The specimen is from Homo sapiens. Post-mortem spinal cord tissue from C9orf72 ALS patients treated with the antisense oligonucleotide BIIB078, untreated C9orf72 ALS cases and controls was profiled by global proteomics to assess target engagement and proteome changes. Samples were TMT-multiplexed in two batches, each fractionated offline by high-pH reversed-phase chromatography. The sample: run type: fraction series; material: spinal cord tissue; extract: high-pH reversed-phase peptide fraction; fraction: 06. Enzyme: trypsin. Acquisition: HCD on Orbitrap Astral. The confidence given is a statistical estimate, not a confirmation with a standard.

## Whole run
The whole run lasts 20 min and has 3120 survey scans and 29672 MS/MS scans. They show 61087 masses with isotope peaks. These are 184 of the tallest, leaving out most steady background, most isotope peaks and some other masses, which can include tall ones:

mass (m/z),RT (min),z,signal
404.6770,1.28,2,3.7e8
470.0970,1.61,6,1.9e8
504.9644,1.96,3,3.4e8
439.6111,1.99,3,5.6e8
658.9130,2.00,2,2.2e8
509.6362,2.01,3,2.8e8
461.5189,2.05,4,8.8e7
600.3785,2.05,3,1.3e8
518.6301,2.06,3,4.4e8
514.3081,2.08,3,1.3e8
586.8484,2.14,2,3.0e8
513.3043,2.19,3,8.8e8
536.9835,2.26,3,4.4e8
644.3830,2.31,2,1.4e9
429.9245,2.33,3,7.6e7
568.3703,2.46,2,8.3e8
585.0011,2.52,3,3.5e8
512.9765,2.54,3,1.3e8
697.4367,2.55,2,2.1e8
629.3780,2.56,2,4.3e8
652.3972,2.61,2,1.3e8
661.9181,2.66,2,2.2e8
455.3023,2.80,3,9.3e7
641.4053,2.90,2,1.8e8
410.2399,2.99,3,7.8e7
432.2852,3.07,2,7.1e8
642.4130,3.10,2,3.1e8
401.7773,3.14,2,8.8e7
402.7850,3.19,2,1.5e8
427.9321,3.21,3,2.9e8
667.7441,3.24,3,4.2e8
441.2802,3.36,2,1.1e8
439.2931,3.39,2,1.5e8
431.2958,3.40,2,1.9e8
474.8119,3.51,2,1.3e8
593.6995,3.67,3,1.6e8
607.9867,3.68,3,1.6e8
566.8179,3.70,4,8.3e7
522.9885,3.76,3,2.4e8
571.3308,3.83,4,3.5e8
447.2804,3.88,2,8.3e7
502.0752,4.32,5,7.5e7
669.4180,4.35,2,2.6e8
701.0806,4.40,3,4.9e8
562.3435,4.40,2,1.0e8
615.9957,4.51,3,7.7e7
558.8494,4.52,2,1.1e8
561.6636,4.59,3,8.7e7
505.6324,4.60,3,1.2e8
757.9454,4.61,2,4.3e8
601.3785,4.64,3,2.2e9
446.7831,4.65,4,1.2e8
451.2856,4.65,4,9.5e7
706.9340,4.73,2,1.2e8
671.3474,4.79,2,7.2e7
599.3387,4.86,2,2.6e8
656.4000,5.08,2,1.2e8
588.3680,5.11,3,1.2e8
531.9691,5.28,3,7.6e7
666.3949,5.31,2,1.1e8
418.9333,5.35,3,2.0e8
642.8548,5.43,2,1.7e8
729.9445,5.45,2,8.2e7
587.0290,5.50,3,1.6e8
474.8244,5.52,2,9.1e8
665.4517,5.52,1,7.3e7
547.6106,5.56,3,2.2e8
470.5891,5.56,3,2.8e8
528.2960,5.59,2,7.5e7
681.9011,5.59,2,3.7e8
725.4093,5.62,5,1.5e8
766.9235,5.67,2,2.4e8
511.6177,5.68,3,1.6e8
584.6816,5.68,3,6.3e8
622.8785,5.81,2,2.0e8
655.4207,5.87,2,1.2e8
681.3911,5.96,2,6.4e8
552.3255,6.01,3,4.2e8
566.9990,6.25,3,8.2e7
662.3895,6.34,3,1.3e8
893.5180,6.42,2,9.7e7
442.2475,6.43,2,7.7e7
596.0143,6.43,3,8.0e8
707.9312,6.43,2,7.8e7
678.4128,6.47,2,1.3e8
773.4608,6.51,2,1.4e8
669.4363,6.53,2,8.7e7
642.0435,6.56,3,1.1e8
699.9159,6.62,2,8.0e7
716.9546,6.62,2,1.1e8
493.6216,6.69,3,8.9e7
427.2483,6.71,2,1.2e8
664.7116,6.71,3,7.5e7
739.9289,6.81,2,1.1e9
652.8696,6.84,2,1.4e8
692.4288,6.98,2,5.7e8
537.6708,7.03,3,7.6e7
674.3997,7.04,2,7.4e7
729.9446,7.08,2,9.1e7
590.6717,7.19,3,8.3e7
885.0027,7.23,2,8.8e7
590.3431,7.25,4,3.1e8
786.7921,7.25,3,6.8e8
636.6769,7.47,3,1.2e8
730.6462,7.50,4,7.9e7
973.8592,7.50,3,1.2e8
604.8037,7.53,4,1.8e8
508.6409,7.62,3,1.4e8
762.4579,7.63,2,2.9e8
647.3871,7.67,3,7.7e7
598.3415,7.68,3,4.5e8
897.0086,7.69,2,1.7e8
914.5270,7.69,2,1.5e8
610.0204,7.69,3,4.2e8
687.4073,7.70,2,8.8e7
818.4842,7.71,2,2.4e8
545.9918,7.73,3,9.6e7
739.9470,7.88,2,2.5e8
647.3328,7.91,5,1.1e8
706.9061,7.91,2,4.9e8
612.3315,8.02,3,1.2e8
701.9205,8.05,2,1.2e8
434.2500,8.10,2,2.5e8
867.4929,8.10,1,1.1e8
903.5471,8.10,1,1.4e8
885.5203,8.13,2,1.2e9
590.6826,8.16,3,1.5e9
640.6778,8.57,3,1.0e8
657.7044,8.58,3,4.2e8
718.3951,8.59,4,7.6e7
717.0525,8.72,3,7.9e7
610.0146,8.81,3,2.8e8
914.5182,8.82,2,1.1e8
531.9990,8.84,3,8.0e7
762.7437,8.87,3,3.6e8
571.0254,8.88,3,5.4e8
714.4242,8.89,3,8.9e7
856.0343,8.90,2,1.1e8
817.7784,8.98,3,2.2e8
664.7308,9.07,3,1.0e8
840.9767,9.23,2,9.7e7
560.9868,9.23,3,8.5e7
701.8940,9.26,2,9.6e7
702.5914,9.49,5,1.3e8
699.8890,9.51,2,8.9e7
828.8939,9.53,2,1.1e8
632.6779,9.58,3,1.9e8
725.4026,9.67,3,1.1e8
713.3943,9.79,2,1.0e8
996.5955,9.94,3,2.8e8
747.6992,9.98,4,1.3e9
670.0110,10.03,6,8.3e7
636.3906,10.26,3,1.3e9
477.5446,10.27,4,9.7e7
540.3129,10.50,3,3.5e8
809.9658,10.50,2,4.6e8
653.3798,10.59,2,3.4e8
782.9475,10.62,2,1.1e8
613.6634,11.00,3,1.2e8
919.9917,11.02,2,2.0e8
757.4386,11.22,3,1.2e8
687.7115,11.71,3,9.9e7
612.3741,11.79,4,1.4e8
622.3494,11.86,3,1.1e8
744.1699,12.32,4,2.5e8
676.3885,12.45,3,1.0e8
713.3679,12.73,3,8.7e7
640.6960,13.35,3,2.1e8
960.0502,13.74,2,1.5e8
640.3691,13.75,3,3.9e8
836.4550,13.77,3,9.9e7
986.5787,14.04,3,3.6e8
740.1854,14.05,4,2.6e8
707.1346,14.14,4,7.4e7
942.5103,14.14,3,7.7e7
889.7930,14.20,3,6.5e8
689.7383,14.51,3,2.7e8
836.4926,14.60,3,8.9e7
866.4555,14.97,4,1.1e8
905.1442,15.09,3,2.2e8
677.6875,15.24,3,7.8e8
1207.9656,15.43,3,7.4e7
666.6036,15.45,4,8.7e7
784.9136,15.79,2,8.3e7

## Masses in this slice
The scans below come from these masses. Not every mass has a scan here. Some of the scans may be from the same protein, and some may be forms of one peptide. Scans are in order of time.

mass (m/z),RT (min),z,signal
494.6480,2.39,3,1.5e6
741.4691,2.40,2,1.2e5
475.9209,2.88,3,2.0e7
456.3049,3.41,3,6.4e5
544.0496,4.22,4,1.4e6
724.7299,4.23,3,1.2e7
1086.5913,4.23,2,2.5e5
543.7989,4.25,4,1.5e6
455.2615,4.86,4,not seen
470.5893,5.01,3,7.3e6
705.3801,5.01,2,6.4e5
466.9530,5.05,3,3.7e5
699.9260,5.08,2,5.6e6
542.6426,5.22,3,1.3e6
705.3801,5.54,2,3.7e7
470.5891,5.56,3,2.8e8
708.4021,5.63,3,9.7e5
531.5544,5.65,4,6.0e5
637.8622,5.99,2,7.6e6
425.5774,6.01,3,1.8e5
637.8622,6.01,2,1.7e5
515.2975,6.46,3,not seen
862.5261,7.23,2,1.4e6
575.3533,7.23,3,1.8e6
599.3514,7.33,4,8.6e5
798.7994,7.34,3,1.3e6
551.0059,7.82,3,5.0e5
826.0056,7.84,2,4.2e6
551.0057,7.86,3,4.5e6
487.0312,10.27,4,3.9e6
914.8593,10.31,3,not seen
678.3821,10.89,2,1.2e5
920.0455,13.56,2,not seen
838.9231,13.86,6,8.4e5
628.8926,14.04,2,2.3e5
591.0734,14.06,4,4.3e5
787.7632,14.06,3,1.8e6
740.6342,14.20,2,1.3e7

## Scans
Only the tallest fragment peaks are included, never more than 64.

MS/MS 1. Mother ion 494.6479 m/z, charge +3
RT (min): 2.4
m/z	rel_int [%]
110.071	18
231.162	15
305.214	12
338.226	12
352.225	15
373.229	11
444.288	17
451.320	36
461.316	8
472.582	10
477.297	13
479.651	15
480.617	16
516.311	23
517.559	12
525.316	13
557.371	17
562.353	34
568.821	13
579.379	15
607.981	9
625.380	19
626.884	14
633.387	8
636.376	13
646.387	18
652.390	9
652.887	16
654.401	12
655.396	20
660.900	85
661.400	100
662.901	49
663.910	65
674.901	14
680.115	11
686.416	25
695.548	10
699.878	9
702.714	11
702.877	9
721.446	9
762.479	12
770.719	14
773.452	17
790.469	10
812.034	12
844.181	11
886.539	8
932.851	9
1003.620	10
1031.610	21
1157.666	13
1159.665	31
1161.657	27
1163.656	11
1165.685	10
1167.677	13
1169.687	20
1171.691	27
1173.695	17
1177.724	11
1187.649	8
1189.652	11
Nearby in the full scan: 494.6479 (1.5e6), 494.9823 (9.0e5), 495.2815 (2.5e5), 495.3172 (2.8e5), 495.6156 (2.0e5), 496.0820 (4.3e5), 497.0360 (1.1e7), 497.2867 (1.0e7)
Leading candidate: (+304.21)-RIESLQK(+304.21), probability 95%
Marked peaks: [(231.162, "b1++"), (305.214, "intact tag"), (338.226, "y3-NH3++"), (352.225, "b3++"), (451.320, "y1"), (461.316, "b1"), (516.311, "b6++"), (557.371, "b2-NH3"), (562.353, "y2-NH3"), (579.379, "y2"), (686.416, "b3-NH3"), (762.479, "a4"), (773.452, "b4-NH3"), (790.469, "b4"), (886.539, "b5-NH3"), (1003.620, "y6-H2O"), (1031.610, "b6")]

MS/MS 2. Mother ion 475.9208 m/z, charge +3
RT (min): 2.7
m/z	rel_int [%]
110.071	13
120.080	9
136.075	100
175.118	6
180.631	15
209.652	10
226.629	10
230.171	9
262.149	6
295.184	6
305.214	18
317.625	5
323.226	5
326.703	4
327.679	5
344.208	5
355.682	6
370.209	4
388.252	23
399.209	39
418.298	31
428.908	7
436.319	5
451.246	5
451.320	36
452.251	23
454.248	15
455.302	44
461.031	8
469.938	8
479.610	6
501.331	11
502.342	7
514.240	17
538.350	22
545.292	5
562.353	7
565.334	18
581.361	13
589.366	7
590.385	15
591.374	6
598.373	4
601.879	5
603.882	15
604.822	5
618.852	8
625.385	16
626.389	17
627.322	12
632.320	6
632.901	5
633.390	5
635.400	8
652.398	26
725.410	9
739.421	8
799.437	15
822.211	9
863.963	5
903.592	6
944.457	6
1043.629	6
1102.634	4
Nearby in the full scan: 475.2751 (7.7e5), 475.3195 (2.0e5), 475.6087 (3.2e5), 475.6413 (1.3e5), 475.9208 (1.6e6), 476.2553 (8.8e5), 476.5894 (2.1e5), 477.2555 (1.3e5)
Leading candidate: (+304.21)-LYAM(+15.99)LDHSR, probability 99%
Marked peaks: [(110.071, "imm(H)"), (136.075, "imm(Y)"), (175.118, "y1"), (262.149, "y2"), (305.214, "intact tag"), (399.209, "y3"), (418.298, "b1"), (514.240, "y4"), (581.361, "b2"), (627.322, "y5"), (652.398, "b3"), (799.437, "b4"), (944.457, "y8-CH4SO")]

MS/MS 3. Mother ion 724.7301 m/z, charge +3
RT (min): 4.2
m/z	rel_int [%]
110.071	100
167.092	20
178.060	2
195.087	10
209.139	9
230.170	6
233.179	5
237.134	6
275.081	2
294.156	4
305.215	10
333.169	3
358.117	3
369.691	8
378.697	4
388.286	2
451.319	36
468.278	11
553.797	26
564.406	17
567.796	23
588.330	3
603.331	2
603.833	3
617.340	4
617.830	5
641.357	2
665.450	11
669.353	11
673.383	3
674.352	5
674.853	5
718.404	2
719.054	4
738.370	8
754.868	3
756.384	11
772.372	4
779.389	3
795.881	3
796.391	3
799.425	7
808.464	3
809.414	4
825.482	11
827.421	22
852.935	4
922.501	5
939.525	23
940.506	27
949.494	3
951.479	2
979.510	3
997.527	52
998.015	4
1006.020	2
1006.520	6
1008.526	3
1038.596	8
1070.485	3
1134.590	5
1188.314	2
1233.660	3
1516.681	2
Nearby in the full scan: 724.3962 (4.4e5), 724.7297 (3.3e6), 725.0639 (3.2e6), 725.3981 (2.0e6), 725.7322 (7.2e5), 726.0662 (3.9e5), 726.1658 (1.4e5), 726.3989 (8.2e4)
Leading candidate: (+304.21)-YSNSALGHVNC(+57.02)TIK(+304.21), probability 99%
Marked peaks: [(110.071, "imm(H)"), (167.092, "internal-GH-CO"), (195.087, "internal-GH"), (209.139, "internal-HV-CO"), (237.134, "internal-HV"), (275.081, "internal-NC(+57.02)"), (294.156, "internal-GHV"), (305.215, "intact tag"), (451.319, "y1"), (468.278, "b1"), (564.406, "y2"), (567.796, "b8++"), (588.330, "y7++"), (641.357, "a3"), (665.450, "y3"), (669.353, "b3"), (673.383, "y9++"), (674.352, "b10++"), (674.853, "b10++ isotope"), (719.054, "precursor-NH3+++"), (738.370, "b4-H2O"), (756.384, "b4"), (795.881, "b12-H2O++"), (799.425, "a5"), (809.414, "b5-H2O"), (825.482, "y4"), (827.421, "b5"), (922.501, "b6-H2O"), (939.525, "y5"), (940.506, "b6"), (979.510, "b7-H2O"), (997.527, "b7"), (1038.596, "y6"), (1134.590, "b8"), (1233.660, "b9")]

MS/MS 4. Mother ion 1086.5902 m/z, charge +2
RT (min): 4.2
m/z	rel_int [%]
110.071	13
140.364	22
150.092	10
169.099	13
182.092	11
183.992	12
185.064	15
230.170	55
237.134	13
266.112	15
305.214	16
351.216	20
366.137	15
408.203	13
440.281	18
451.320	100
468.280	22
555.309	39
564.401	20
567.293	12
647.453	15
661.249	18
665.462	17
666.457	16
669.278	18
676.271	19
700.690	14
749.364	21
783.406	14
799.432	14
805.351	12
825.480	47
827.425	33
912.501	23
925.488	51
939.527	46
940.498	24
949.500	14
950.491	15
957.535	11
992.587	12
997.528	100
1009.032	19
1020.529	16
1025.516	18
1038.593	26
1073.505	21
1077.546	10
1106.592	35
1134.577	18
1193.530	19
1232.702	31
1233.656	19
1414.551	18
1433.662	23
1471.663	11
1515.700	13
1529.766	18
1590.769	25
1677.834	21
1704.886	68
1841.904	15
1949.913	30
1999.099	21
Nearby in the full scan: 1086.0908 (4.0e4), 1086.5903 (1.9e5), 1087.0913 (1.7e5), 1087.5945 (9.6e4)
The same neutral mass as scan 3, in a different charge state and at about the same time. The peaks in common include scan 3's b8, b9, y1, y2, y3, y4, y5 and y6.
Leading candidate: (+304.21)-YSNSALGHVNC(+57.02)TIK(+304.21), probability 99%
Marked peaks: [(110.071, "imm(H)"), (237.134, "internal-HV"), (305.214, "intact tag"), (440.281, "a1"), (451.320, "y1"), (468.280, "b1"), (555.309, "b2"), (564.401, "y2"), (647.453, "y3-H2O"), (665.462, "y3"), (799.432, "a5"), (825.480, "y4"), (827.425, "b5"), (939.527, "y5"), (940.498, "b6"), (997.528, "b7"), (1038.593, "y6"), (1106.592, "a8"), (1134.577, "b8"), (1233.656, "b9"), (1590.769, "b12-H2O"), (1704.886, "y13")]

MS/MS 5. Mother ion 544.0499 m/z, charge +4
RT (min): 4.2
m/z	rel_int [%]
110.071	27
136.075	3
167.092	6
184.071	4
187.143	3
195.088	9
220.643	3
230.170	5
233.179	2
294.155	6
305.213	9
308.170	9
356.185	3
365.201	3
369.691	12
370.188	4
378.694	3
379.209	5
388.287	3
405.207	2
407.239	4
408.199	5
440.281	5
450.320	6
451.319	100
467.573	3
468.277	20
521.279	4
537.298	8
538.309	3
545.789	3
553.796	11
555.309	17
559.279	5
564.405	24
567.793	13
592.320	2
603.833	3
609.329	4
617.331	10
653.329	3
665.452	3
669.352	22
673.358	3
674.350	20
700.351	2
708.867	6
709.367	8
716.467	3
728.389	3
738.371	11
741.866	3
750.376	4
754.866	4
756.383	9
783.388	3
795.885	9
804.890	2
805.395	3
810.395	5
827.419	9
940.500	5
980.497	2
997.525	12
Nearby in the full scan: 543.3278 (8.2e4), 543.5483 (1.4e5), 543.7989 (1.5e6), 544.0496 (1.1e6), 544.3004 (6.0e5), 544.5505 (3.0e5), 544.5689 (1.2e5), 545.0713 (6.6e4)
Leading candidate: (+304.21)-YSNSALGHVNC(+57.02)TIK(+304.21) at M+1, probability 99%
Marked peaks: [(110.071, "imm(H)"), (136.075, "imm(Y)"), (167.092, "internal-GH-CO"), (195.088, "internal-GH"), (294.155, "internal-GHV"), (305.213, "intact tag"), (308.170, "internal-LGH"), (379.209, "internal-ALGH"), (407.239, "internal-LGHV"), (408.199, "internal-GHVN"), (440.281, "a1"), (451.319, "y1"), (468.277, "b1"), (537.298, "b2-H2O"), (555.309, "b2"), (559.279, "b8-NH3++"), (564.405, "y2"), (567.793, "b8++"), (617.331, "b9++"), (665.452, "y3"), (669.352, "b3"), (674.350, "b10++"), (728.389, "a4"), (738.371, "b4-H2O"), (756.383, "b4"), (795.885, "b12-H2O++"), (804.890, "b12++"), (805.395, "b12++ isotope"), (810.395, "b5-NH3"), (827.419, "b5"), (940.500, "b6"), (980.497, "b7-NH3"), (997.525, "b7")]

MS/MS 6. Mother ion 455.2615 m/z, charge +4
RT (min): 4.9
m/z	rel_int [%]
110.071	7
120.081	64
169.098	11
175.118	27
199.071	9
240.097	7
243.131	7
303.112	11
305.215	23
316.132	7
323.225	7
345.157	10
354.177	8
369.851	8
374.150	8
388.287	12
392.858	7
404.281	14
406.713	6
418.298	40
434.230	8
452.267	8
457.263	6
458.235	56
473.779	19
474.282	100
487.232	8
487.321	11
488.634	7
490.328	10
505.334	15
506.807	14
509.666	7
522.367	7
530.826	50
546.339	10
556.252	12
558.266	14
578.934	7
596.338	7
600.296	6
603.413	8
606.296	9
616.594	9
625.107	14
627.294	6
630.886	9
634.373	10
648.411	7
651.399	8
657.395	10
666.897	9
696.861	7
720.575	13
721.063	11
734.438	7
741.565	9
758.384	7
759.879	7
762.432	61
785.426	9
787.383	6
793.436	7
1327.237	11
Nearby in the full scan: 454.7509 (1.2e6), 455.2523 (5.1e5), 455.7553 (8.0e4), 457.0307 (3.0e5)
Leading candidate: LC(+57.02)AAAASILGK(+304.21)PADR, probability 99%
Marked peaks: [(175.118, "y1"), (303.112, "internal-C(+57.02)AA"), (305.215, "intact tag"), (345.157, "b3"), (374.150, "internal-C(+57.02)AAA"), (458.235, "y4"), (474.282, "y6++"), (487.232, "b5"), (530.826, "y7++"), (558.266, "b6"), (603.413, "internal-LGK(+304.21)"), (627.294, "b7-H2O"), (630.886, "y9++"), (657.395, "y10-H2O++"), (758.384, "b8")]

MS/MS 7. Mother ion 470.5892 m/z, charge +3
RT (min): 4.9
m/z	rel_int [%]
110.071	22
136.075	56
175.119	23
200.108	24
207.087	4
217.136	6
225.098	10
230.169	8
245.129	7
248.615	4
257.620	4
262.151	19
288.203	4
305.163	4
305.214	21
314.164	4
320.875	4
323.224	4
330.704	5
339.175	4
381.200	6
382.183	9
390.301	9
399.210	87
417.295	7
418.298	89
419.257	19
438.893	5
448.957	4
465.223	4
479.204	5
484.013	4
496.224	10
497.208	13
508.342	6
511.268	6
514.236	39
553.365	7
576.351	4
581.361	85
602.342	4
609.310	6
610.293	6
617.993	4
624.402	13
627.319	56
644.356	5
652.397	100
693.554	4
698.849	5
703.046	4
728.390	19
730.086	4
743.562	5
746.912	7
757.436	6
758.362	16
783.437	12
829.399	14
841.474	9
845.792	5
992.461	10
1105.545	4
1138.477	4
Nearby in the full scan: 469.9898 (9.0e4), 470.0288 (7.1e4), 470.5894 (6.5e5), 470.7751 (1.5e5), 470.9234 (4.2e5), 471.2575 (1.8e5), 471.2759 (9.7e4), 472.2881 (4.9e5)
Compared with scan 2, this peptide measures about 15.99 Da lighter. Recurring here: scan 2's b1, b2, b3, y1, y2, y3, y4 and y5. Shifted by that mass: scan 2's b4 to 783.437.
Leading candidate: (+304.21)-LYAMLDHSR, probability 99%
Marked peaks: [(110.071, "imm(H)"), (136.075, "imm(Y)"), (175.119, "y1"), (200.108, "y3++"), (207.087, "internal-HS-H2O"), (225.098, "internal-HS"), (248.615, "y4-H2O++"), (257.620, "y4++"), (262.151, "y2"), (305.214, "intact tag"), (314.164, "y5++"), (381.200, "y3-H2O"), (382.183, "y3-NH3"), (390.301, "a1"), (399.210, "y3"), (418.298, "b1"), (496.224, "y4-H2O"), (497.208, "y4-NH3"), (514.236, "y4"), (553.365, "a2"), (581.361, "b2"), (609.310, "y5-H2O"), (610.293, "y5-NH3"), (624.402, "a3"), (627.319, "y5"), (652.397, "b3"), (758.362, "y6"), (783.437, "b4"), (829.399, "y7"), (992.461, "y8")]

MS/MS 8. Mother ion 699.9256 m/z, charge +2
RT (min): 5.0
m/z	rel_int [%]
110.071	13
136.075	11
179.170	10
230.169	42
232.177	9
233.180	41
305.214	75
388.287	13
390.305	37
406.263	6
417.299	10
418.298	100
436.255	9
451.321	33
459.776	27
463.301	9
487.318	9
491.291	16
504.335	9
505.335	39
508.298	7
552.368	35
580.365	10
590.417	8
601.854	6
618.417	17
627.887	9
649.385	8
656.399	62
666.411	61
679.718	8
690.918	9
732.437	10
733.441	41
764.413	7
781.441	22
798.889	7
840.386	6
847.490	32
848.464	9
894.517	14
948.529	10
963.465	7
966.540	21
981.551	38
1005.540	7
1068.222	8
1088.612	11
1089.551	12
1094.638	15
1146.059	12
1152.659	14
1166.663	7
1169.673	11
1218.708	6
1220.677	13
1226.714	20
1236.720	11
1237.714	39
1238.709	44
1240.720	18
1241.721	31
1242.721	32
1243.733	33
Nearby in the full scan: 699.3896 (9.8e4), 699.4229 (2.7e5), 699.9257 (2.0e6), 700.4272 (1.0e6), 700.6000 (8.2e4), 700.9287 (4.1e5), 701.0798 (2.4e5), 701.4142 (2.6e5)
Leading candidate: (+304.21)-LSLDNTK(+304.21), probability 99%
Marked peaks: [(305.214, "intact tag"), (390.305, "a1"), (418.298, "b1"), (451.321, "y1"), (487.318, "b2-H2O"), (505.335, "b2"), (552.368, "y2"), (590.417, "a3"), (618.417, "b3"), (649.385, "y3-NH3"), (666.411, "y3"), (690.918, "precursor-H2O++"), (733.441, "b4"), (764.413, "y4-NH3"), (781.441, "y4"), (847.490, "b5"), (894.517, "y5"), (948.529, "b6"), (981.551, "y6")]

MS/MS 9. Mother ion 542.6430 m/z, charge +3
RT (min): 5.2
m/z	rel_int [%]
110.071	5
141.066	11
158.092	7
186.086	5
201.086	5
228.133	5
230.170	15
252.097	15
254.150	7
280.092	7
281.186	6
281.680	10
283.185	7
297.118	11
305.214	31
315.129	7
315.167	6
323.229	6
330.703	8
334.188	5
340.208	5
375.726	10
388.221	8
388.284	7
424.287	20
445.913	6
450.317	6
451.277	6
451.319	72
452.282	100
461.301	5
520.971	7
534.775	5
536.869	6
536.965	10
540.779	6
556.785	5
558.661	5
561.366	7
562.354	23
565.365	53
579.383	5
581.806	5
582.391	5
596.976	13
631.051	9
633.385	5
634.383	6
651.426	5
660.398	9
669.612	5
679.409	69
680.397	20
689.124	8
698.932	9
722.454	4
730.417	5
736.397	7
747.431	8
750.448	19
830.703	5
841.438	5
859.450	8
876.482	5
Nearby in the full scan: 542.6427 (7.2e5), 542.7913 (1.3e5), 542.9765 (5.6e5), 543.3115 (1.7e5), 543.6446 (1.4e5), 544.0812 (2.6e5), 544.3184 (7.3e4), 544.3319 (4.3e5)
Leading candidate: (+304.21)-FLNAEN(-17.03)AQK(+304.21), probability 65%; alternatively (+304.21)-FLNAENAQ(-17.03)K(+304.21), probability 5%; alternatively none of these, probability 30%
Marked peaks (top candidate): [(158.092, "internal-NA-CO"), (186.086, "internal-NA"), (201.086, "internal-AE"), (228.133, "internal-LN"), (281.680, "y2-NH3++"), (297.118, "internal-N(-17.03)AQ"), (305.214, "intact tag"), (315.129, "internal-NAE"), (424.287, "a1"), (451.319, "y1"), (452.282, "b1"), (536.965, "precursor-NH3+++"), (561.366, "y2-H2O"), (562.354, "y2-NH3"), (565.365, "b2"), (579.383, "y2"), (633.385, "y3-NH3"), (679.409, "b3"), (722.454, "a4"), (747.431, "y4"), (750.448, "b4"), (859.450, "y5-NH3"), (876.482, "y5")]

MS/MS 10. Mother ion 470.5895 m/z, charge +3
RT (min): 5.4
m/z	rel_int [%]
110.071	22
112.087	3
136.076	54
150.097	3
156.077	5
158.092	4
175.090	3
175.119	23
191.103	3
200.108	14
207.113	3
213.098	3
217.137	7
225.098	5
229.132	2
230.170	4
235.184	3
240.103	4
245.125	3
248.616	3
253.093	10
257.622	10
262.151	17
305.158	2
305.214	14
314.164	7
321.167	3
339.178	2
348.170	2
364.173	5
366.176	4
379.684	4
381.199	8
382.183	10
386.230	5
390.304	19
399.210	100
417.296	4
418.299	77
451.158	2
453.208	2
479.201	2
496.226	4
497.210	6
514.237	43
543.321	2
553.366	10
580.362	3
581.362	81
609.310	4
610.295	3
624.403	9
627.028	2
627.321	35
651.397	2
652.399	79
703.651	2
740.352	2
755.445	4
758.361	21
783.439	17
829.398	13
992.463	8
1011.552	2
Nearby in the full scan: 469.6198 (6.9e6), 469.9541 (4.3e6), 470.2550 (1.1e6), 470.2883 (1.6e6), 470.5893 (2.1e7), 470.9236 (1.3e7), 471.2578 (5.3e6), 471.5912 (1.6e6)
The same precursor as scan 7. The peaks in common include scan 7's y3++, y4, y4++, y5, y5++, y6, y7 and y8.
Leading candidate: (+304.21)-LYAMLDHSR, probability 99%
Marked peaks: [(110.071, "imm(H)"), (112.087, "imm(R-NH3)"), (136.076, "imm(Y)"), (158.092, "y1-NH3"), (175.119, "y1"), (191.103, "y3-H2O++"), (200.108, "y3++"), (225.098, "internal-HS"), (245.125, "y2-NH3"), (248.616, "y4-H2O++"), (253.093, "internal-DH"), (257.622, "y4++"), (262.151, "y2"), (305.158, "y5-H2O++"), (305.214, "intact tag"), (314.164, "y5++"), (366.176, "internal-LDH"), (379.684, "y6++"), (381.199, "y3-H2O"), (382.183, "y3-NH3"), (390.304, "a1"), (399.210, "y3"), (418.299, "b1"), (453.208, "internal-LDHS"), (496.226, "y4-H2O"), (497.210, "y4-NH3"), (514.237, "y4"), (553.366, "a2"), (581.362, "b2"), (609.310, "y5-H2O"), (610.295, "y5-NH3"), (624.403, "a3"), (627.321, "y5"), (652.399, "b3"), (740.352, "y6-H2O"), (755.445, "a4"), (758.361, "y6"), (783.439, "b4"), (829.398, "y7"), (992.463, "y8"), (1011.552, "b6")]

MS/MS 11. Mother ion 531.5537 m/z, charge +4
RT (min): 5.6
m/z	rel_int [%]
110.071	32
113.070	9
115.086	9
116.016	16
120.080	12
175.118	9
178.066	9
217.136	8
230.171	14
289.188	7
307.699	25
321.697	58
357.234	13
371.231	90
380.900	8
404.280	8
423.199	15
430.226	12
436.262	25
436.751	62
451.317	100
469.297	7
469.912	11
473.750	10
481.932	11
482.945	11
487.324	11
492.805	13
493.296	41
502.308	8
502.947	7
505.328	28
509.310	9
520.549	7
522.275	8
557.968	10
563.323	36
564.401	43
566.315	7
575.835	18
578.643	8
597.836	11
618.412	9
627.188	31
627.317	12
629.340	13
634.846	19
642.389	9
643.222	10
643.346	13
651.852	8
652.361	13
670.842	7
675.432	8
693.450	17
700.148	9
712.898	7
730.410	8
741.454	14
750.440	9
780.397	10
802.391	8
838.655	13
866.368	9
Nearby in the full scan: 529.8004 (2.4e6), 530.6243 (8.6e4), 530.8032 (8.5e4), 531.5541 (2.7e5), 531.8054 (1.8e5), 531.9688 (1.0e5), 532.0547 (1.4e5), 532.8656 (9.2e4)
Leading candidate: (+304.21)-VTHVMIRC(+57.02)Q(+0.98)ELK(+304.21), probability 90%
Marked peaks: [(110.071, "imm(H)"), (321.697, "b3++"), (371.231, "b4++"), (404.280, "b1"), (436.751, "b5++"), (451.317, "y1"), (493.296, "b6++"), (505.328, "b2"), (564.401, "y2"), (642.389, "b3"), (675.432, "y3-H2O"), (693.450, "y3"), (741.454, "b4"), (780.397, "b10++")]

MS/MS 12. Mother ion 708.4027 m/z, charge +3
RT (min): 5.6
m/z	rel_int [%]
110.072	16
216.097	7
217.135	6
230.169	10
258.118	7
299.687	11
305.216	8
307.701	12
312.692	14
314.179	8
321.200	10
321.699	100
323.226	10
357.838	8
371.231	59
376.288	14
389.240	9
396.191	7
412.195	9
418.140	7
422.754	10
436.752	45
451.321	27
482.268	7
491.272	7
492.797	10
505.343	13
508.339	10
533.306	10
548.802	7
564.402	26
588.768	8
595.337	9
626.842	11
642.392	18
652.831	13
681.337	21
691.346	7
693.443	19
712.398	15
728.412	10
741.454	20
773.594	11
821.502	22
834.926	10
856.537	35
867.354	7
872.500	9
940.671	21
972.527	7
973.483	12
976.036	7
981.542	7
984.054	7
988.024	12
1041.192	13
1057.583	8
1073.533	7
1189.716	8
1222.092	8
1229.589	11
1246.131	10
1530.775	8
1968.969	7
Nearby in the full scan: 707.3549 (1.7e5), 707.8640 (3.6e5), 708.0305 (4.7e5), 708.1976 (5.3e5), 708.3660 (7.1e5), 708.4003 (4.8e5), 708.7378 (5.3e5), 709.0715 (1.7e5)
Same neutral mass as scan 11, at another charge and at about the same time. The peaks in common include that scan's b3, b3++, b4, b4++, b5++, y1, y2 and y3.
Leading candidate: (+304.21)-VTHVMIRC(+57.02)Q(+0.98)ELK(+304.21), probability 55%; alternatively (+304.21)-VTHVMIRC(+57.02)QELK(+304.21) at M+1, probability 35%
Marked peaks (top candidate): [(110.072, "imm(H)"), (305.216, "intact tag"), (312.692, "b3-H2O++"), (321.699, "b3++"), (371.231, "b4++"), (376.288, "a1"), (436.752, "b5++"), (451.321, "y1"), (564.402, "y2"), (642.392, "b3"), (693.443, "y3"), (741.454, "b4"), (872.500, "b5")]

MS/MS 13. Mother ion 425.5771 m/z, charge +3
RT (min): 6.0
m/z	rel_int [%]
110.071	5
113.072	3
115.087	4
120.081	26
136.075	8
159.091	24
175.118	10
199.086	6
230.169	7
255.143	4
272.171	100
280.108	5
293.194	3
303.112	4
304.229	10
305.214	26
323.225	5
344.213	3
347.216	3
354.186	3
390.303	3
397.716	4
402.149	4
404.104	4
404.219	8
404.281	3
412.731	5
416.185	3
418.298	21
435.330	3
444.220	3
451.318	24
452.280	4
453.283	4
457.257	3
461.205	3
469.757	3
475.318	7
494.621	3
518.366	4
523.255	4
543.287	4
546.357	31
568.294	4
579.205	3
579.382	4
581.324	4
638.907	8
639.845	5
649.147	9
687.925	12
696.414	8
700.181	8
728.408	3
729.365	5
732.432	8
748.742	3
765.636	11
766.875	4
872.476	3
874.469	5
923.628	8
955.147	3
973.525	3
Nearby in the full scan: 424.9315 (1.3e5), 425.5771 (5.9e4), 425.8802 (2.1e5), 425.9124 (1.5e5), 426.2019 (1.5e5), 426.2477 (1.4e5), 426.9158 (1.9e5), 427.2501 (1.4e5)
Leading candidate: (+304.21)-IQWVGDPR, probability 99%
Marked peaks: [(159.091, "imm(W)"), (175.118, "y1"), (255.143, "y2-NH3"), (272.171, "y2"), (305.214, "intact tag"), (390.303, "a1"), (418.298, "b1"), (444.220, "y4"), (518.366, "a2"), (543.287, "y5"), (546.357, "b2"), (729.365, "y6"), (732.432, "b3")]

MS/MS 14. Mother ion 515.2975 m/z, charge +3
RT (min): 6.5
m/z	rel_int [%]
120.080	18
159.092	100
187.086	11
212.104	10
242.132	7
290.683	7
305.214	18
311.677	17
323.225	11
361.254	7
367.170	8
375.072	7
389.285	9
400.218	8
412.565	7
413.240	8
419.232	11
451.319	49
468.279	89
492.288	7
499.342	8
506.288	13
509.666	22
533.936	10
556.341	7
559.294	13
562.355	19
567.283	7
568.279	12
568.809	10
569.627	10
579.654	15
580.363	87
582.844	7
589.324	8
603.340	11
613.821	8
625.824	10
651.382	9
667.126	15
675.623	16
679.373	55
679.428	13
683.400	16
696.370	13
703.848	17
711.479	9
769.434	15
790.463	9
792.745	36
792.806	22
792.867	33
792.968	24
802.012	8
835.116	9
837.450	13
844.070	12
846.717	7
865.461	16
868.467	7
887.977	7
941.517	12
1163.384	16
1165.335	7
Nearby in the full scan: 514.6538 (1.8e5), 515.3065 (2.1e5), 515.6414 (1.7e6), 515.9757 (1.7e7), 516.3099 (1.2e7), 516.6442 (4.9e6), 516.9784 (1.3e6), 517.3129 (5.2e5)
Leading candidate: (+304.21)-YPGGWVEK(+304.21), probability 98%
Marked peaks: [(159.092, "imm(W)"), (212.104, "internal-PGG"), (290.683, "y2++"), (305.214, "intact tag"), (451.319, "y1"), (468.279, "b1"), (562.355, "y2-H2O"), (580.363, "y2"), (651.382, "a4"), (679.373, "b4"), (679.428, "y3"), (865.461, "b5")]

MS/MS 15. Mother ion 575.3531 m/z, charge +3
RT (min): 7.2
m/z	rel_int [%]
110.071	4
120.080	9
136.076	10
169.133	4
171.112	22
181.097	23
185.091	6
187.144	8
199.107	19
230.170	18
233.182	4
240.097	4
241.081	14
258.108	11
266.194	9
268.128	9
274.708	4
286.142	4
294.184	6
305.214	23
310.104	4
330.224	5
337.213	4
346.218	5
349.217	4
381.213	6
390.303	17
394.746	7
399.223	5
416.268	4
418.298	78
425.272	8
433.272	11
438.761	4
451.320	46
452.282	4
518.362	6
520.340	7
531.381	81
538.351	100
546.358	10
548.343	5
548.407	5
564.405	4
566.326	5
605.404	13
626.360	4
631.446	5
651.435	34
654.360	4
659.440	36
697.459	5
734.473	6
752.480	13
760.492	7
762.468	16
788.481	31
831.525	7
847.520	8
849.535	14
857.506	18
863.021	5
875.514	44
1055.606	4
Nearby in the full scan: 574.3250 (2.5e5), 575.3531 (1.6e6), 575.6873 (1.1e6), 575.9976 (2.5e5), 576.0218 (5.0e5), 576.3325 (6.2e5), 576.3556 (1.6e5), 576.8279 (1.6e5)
Leading candidate: (+304.21)-LIQESPTLSK(+304.21), probability 99%
Marked peaks: [(171.112, "internal-PT-CO"), (181.097, "internal-PT-H2O"), (185.091, "internal-SP"), (199.107, "internal-PT"), (240.097, "internal-QE-H2O"), (258.108, "internal-QE"), (268.128, "internal-SPT-H2O"), (286.142, "internal-SPT"), (305.214, "intact tag"), (390.303, "a1"), (399.223, "internal-SPTL"), (416.268, "y5-H2O++"), (418.298, "b1"), (425.272, "y5++"), (451.320, "y1"), (520.340, "y2-H2O"), (531.381, "b2"), (538.351, "y2"), (631.446, "a3"), (651.435, "y3"), (659.440, "b3"), (734.473, "y4-H2O"), (752.480, "y4"), (760.492, "a4"), (788.481, "b4"), (831.525, "y5-H2O"), (847.520, "a5"), (849.535, "y5"), (857.506, "b5-H2O"), (875.514, "b5"), (1055.606, "b7-H2O")]

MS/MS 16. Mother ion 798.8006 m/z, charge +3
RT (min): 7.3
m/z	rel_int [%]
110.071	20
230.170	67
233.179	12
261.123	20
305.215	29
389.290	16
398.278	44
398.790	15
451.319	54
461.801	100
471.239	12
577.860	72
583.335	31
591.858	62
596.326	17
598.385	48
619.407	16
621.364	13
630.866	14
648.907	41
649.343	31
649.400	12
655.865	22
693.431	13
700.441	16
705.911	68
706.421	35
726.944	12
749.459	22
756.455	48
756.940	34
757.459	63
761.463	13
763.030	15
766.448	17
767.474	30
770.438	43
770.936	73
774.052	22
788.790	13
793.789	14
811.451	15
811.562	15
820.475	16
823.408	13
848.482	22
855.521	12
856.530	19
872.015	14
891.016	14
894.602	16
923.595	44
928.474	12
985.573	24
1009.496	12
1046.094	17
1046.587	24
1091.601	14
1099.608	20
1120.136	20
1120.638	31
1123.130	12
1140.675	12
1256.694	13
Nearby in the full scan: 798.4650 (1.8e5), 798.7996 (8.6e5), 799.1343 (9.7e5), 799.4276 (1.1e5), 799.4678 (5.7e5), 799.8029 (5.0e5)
Leading candidate: (+304.21)-K(+304.21)GQPYIDEVGTFK(+304.21), probability 99%
Marked peaks: [(305.215, "intact tag"), (451.319, "y1"), (461.801, "b3++"), (583.335, "b5-NH3++"), (591.858, "b5++"), (598.385, "y2"), (705.911, "b7++"), (756.455, "y4"), (770.438, "b8++"), (770.936, "b8++ isotope"), (811.451, "b9-NH3++"), (848.482, "b10++"), (855.521, "y5"), (894.602, "a3"), (1099.608, "y7")]

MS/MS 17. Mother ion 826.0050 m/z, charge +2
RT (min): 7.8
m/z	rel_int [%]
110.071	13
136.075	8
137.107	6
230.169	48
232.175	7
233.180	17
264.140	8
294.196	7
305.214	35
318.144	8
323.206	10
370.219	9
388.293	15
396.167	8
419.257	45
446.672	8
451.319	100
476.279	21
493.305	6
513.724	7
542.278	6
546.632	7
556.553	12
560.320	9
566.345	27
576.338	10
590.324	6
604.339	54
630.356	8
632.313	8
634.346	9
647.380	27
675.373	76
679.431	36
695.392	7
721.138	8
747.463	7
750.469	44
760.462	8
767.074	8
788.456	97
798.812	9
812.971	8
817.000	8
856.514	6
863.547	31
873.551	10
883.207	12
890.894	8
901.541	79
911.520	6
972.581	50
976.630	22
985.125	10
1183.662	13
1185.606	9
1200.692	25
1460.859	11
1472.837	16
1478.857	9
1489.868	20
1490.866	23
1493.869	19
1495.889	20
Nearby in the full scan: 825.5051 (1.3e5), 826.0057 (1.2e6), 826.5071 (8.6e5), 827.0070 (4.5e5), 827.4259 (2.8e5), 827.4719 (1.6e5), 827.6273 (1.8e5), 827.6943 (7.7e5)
Leading candidate: (+304.21)-NGQALLALDK(+304.21), probability 99%
Marked peaks: [(305.214, "intact tag"), (419.257, "b1"), (451.319, "y1"), (476.279, "b2"), (566.345, "y2"), (576.338, "a3"), (604.339, "b3"), (647.380, "a4"), (675.373, "b4"), (679.431, "y3"), (750.469, "y4"), (760.462, "a5"), (788.456, "b5"), (817.000, "precursor-H2O++"), (863.547, "y5"), (873.551, "a6"), (901.541, "b6"), (972.581, "b7"), (976.630, "y6"), (1183.662, "b9-NH3"), (1200.692, "b9")]

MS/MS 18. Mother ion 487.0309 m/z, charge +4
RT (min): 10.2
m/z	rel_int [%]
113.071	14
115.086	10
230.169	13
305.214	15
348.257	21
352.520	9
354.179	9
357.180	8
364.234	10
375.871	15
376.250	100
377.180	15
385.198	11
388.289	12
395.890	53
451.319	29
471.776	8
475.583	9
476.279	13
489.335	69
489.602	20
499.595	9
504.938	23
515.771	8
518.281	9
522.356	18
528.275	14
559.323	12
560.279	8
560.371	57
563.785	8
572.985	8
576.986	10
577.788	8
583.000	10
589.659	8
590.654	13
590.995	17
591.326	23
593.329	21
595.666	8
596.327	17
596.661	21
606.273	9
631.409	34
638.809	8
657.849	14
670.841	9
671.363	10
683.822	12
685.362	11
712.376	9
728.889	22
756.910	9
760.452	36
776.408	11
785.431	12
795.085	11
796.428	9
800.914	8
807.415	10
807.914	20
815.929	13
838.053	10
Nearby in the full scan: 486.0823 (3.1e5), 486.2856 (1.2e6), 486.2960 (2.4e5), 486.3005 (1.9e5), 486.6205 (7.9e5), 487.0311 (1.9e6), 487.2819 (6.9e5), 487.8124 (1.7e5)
Leading candidate: none found

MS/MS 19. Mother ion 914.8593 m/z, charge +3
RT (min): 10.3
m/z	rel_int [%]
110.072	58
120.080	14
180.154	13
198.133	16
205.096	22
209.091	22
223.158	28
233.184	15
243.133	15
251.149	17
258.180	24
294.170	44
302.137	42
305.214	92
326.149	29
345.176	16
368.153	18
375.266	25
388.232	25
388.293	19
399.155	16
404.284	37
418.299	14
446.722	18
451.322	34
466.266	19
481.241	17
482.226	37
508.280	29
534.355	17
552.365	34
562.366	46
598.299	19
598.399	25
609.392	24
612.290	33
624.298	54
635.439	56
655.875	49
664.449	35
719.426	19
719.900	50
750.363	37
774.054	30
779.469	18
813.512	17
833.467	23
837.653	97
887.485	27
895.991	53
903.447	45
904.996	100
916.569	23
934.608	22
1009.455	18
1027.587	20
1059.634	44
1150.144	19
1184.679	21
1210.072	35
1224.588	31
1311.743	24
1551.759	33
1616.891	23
Leading candidate: (+304.21)-LVSN(+0.98)NILHNQQELPTALTK(+304.21), probability 90%
Marked peaks: [(110.072, "imm(H)"), (302.137, "internal-VSN(+0.98)"), (305.214, "intact tag"), (418.299, "b1"), (451.322, "y1"), (534.355, "y2-H2O"), (552.365, "y2"), (655.875, "b9++"), (719.426, "b4"), (719.900, "b10++"), (833.467, "b5"), (895.991, "b13-H2O++"), (904.996, "b13++"), (916.569, "y6-H2O"), (934.608, "y6"), (1059.634, "b7")]

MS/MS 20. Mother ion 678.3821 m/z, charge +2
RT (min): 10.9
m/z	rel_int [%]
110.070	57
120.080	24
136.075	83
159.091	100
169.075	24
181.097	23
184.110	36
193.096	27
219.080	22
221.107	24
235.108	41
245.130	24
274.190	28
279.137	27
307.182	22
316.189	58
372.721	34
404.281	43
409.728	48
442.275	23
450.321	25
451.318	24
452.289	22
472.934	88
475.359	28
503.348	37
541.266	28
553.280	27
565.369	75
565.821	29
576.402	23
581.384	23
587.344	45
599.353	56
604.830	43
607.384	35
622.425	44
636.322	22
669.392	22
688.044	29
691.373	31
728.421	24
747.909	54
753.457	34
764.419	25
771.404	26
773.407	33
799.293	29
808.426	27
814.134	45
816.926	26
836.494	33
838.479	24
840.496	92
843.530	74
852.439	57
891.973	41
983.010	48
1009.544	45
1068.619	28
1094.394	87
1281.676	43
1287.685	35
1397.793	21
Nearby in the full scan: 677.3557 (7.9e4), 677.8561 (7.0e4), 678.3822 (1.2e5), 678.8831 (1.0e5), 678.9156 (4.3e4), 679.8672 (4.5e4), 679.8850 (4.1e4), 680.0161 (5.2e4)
Leading candidate: no confident match

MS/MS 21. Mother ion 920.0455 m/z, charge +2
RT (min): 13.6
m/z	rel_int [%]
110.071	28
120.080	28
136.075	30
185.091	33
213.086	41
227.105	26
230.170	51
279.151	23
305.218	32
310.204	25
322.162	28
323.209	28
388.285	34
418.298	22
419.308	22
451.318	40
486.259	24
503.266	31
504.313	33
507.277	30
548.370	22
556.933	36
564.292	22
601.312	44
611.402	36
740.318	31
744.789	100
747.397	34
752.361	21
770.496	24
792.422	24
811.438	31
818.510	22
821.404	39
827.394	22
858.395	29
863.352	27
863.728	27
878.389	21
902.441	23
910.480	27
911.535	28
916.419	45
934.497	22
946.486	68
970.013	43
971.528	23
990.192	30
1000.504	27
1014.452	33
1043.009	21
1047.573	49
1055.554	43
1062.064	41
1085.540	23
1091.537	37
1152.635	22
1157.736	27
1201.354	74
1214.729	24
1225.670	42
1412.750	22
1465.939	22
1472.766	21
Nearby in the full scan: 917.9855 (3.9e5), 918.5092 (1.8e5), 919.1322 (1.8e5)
Leading candidate: (+304.21)-SDWQLIVELK(+304.21), probability 90%
Marked peaks: [(451.318, "y1"), (507.277, "b2"), (821.404, "b4"), (911.535, "precursor-NH3++"), (934.497, "b5"), (1047.573, "b6")]

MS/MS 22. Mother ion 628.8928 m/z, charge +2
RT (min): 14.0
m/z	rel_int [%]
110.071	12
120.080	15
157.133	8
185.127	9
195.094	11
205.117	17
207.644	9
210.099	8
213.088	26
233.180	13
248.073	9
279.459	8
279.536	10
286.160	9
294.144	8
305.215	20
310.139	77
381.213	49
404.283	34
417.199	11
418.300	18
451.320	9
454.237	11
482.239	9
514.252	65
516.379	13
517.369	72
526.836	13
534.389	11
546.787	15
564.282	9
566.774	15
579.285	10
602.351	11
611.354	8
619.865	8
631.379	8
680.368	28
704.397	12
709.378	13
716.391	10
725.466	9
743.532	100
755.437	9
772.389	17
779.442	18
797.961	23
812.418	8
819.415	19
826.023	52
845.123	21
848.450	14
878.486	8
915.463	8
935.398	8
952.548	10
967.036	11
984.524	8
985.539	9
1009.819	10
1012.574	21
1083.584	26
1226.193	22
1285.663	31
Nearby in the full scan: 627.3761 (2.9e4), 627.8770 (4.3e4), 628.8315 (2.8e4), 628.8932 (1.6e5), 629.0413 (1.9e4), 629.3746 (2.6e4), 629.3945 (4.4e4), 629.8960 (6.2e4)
Leading candidate: (+304.21)-VLLLPPDVS, probability 98%
Marked peaks: [(205.117, "y2"), (305.215, "intact tag"), (310.139, "internal-PPD"), (404.283, "b1"), (417.199, "y4"), (514.252, "y5"), (517.369, "b2"), (743.532, "b4")]

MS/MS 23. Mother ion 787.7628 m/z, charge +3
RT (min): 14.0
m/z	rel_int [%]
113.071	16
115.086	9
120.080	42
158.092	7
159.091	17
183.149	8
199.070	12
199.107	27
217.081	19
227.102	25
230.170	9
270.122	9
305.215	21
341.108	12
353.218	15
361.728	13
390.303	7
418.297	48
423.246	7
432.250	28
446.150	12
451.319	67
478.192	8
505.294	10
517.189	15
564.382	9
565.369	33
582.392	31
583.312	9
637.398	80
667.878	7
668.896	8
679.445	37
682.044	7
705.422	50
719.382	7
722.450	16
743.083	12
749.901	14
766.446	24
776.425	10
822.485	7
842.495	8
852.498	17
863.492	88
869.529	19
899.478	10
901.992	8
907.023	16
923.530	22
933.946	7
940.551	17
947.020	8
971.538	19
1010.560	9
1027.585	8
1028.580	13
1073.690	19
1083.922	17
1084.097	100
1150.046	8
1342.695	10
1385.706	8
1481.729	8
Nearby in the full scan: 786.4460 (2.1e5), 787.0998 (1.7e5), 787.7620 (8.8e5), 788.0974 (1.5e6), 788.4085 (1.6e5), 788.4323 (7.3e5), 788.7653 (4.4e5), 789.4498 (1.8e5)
Leading candidate: (+304.21)-LFR(+0.98)FASENDLPEWK(+304.21), probability 90%
Marked peaks: [(120.080, "imm(F)"), (159.091, "imm(W)"), (199.070, "internal-SE-H2O"), (199.107, "internal-PE-CO"), (217.081, "internal-SE"), (227.102, "internal-PE"), (305.215, "intact tag"), (353.218, "b3-NH3++"), (361.728, "b3++"), (390.303, "a1"), (418.297, "b1"), (423.246, "y4-H2O++"), (432.250, "y4++"), (446.150, "internal-SEND"), (451.319, "y1"), (505.294, "b6-H2O++"), (565.369, "b2"), (637.398, "y2"), (705.422, "b3-NH3"), (722.450, "b3"), (749.901, "b10++"), (766.446, "y3"), (852.498, "b4-NH3"), (863.492, "y4"), (923.530, "b5-NH3"), (940.551, "b5"), (1010.560, "b6-NH3"), (1027.585, "b6"), (1385.706, "b9")]

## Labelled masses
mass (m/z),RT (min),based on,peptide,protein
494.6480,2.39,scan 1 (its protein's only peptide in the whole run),(+304.21)-RIESLQK(+304.21),JMY (rests on one peptide)
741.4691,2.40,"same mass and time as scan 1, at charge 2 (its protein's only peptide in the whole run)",(+304.21)-RIESLQK(+304.21),JMY (rests on one peptide)
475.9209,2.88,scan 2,(+304.21)-LYAM(+15.99)LDHSR,MPZ
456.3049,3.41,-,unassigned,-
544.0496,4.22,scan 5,(+304.21)-YSNSALGHVNC(+57.02)TIK(+304.21) at M+1,RTN4
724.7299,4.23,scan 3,(+304.21)-YSNSALGHVNC(+57.02)TIK(+304.21),RTN4
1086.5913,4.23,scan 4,(+304.21)-YSNSALGHVNC(+57.02)TIK(+304.21),RTN4
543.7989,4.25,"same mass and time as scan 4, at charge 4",(+304.21)-YSNSALGHVNC(+57.02)TIK(+304.21),RTN4
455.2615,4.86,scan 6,LC(+57.02)AAAASILGK(+304.21)PADR,DDT (or a close relative)
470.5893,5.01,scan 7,(+304.21)-LYAMLDHSR,MPZ
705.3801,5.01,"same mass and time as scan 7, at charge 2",(+304.21)-LYAMLDHSR,MPZ
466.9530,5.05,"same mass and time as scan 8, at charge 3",(+304.21)-LSLDNTK(+304.21),RTN4
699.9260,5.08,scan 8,(+304.21)-LSLDNTK(+304.21),RTN4
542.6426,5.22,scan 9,(+304.21)-FLNAEN(-17.03)AQK(+304.21) (uncertain),"RANBP1, if the peptide is right"
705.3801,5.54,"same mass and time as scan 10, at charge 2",(+304.21)-LYAMLDHSR,MPZ
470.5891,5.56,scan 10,(+304.21)-LYAMLDHSR,MPZ
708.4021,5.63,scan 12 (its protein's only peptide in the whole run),(+304.21)-VTHVMIRC(+57.02)Q(+0.98)ELK(+304.21) (uncertain),PTPN11 (rests on one peptide)
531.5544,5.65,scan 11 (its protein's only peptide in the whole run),(+304.21)-VTHVMIRC(+57.02)Q(+0.98)ELK(+304.21),PTPN11 (rests on one peptide)
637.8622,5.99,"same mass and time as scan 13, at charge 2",(+304.21)-IQWVGDPR,MPZ
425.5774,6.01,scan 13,(+304.21)-IQWVGDPR,MPZ
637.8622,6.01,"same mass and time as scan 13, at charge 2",(+304.21)-IQWVGDPR,MPZ
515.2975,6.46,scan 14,(+304.21)-YPGGWVEK(+304.21),ATP1A2
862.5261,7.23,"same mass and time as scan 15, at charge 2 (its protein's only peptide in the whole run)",(+304.21)-LIQESPTLSK(+304.21),LPCAT3 (rests on one peptide)
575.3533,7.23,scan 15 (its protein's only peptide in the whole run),(+304.21)-LIQESPTLSK(+304.21),LPCAT3 (rests on one peptide)
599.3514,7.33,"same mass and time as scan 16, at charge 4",(+304.21)-K(+304.21)GQPYIDEVGTFK(+304.21),MPZ
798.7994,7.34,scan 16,(+304.21)-K(+304.21)GQPYIDEVGTFK(+304.21),MPZ
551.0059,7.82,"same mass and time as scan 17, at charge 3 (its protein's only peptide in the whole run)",(+304.21)-NGQALLALDK(+304.21),ABLIM1 (rests on one peptide)
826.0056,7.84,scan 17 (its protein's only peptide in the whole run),(+304.21)-NGQALLALDK(+304.21),ABLIM1 (rests on one peptide)
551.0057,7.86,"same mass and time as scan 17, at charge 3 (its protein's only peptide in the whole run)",(+304.21)-NGQALLALDK(+304.21),ABLIM1 (rests on one peptide)
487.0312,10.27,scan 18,unassigned,-
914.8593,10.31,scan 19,(+304.21)-LVSN(+0.98)NILHNQQELPTALTK(+304.21),RTN4
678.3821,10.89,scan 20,unassigned,-
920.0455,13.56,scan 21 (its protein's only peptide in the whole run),(+304.21)-SDWQLIVELK(+304.21),EIF5B (rests on one peptide)
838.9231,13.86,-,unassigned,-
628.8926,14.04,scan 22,(+304.21)-VLLLPPDVS,RTN4
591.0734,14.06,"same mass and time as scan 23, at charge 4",(+304.21)-LFR(+0.98)FASENDLPEWK(+304.21),RANBP1
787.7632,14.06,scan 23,(+304.21)-LFR(+0.98)FASENDLPEWK(+304.21),RANBP1
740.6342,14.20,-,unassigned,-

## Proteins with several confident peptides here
- Scans 2, 7, 10, 13 and 16: 3 peptides of Myelin protein P0 (MPZ, P25189). These scans cover residues 84-96, 99-106 and 219-227 of its 248 residues.
- Scans 3, 4, 5, 8, 19 and 22: 4 peptides of Reticulon-4 (RTN4, Q9NQC3). These scans cover residues 334-352, 805-811, 948-956 and 1091-1104 of its 1192 residues.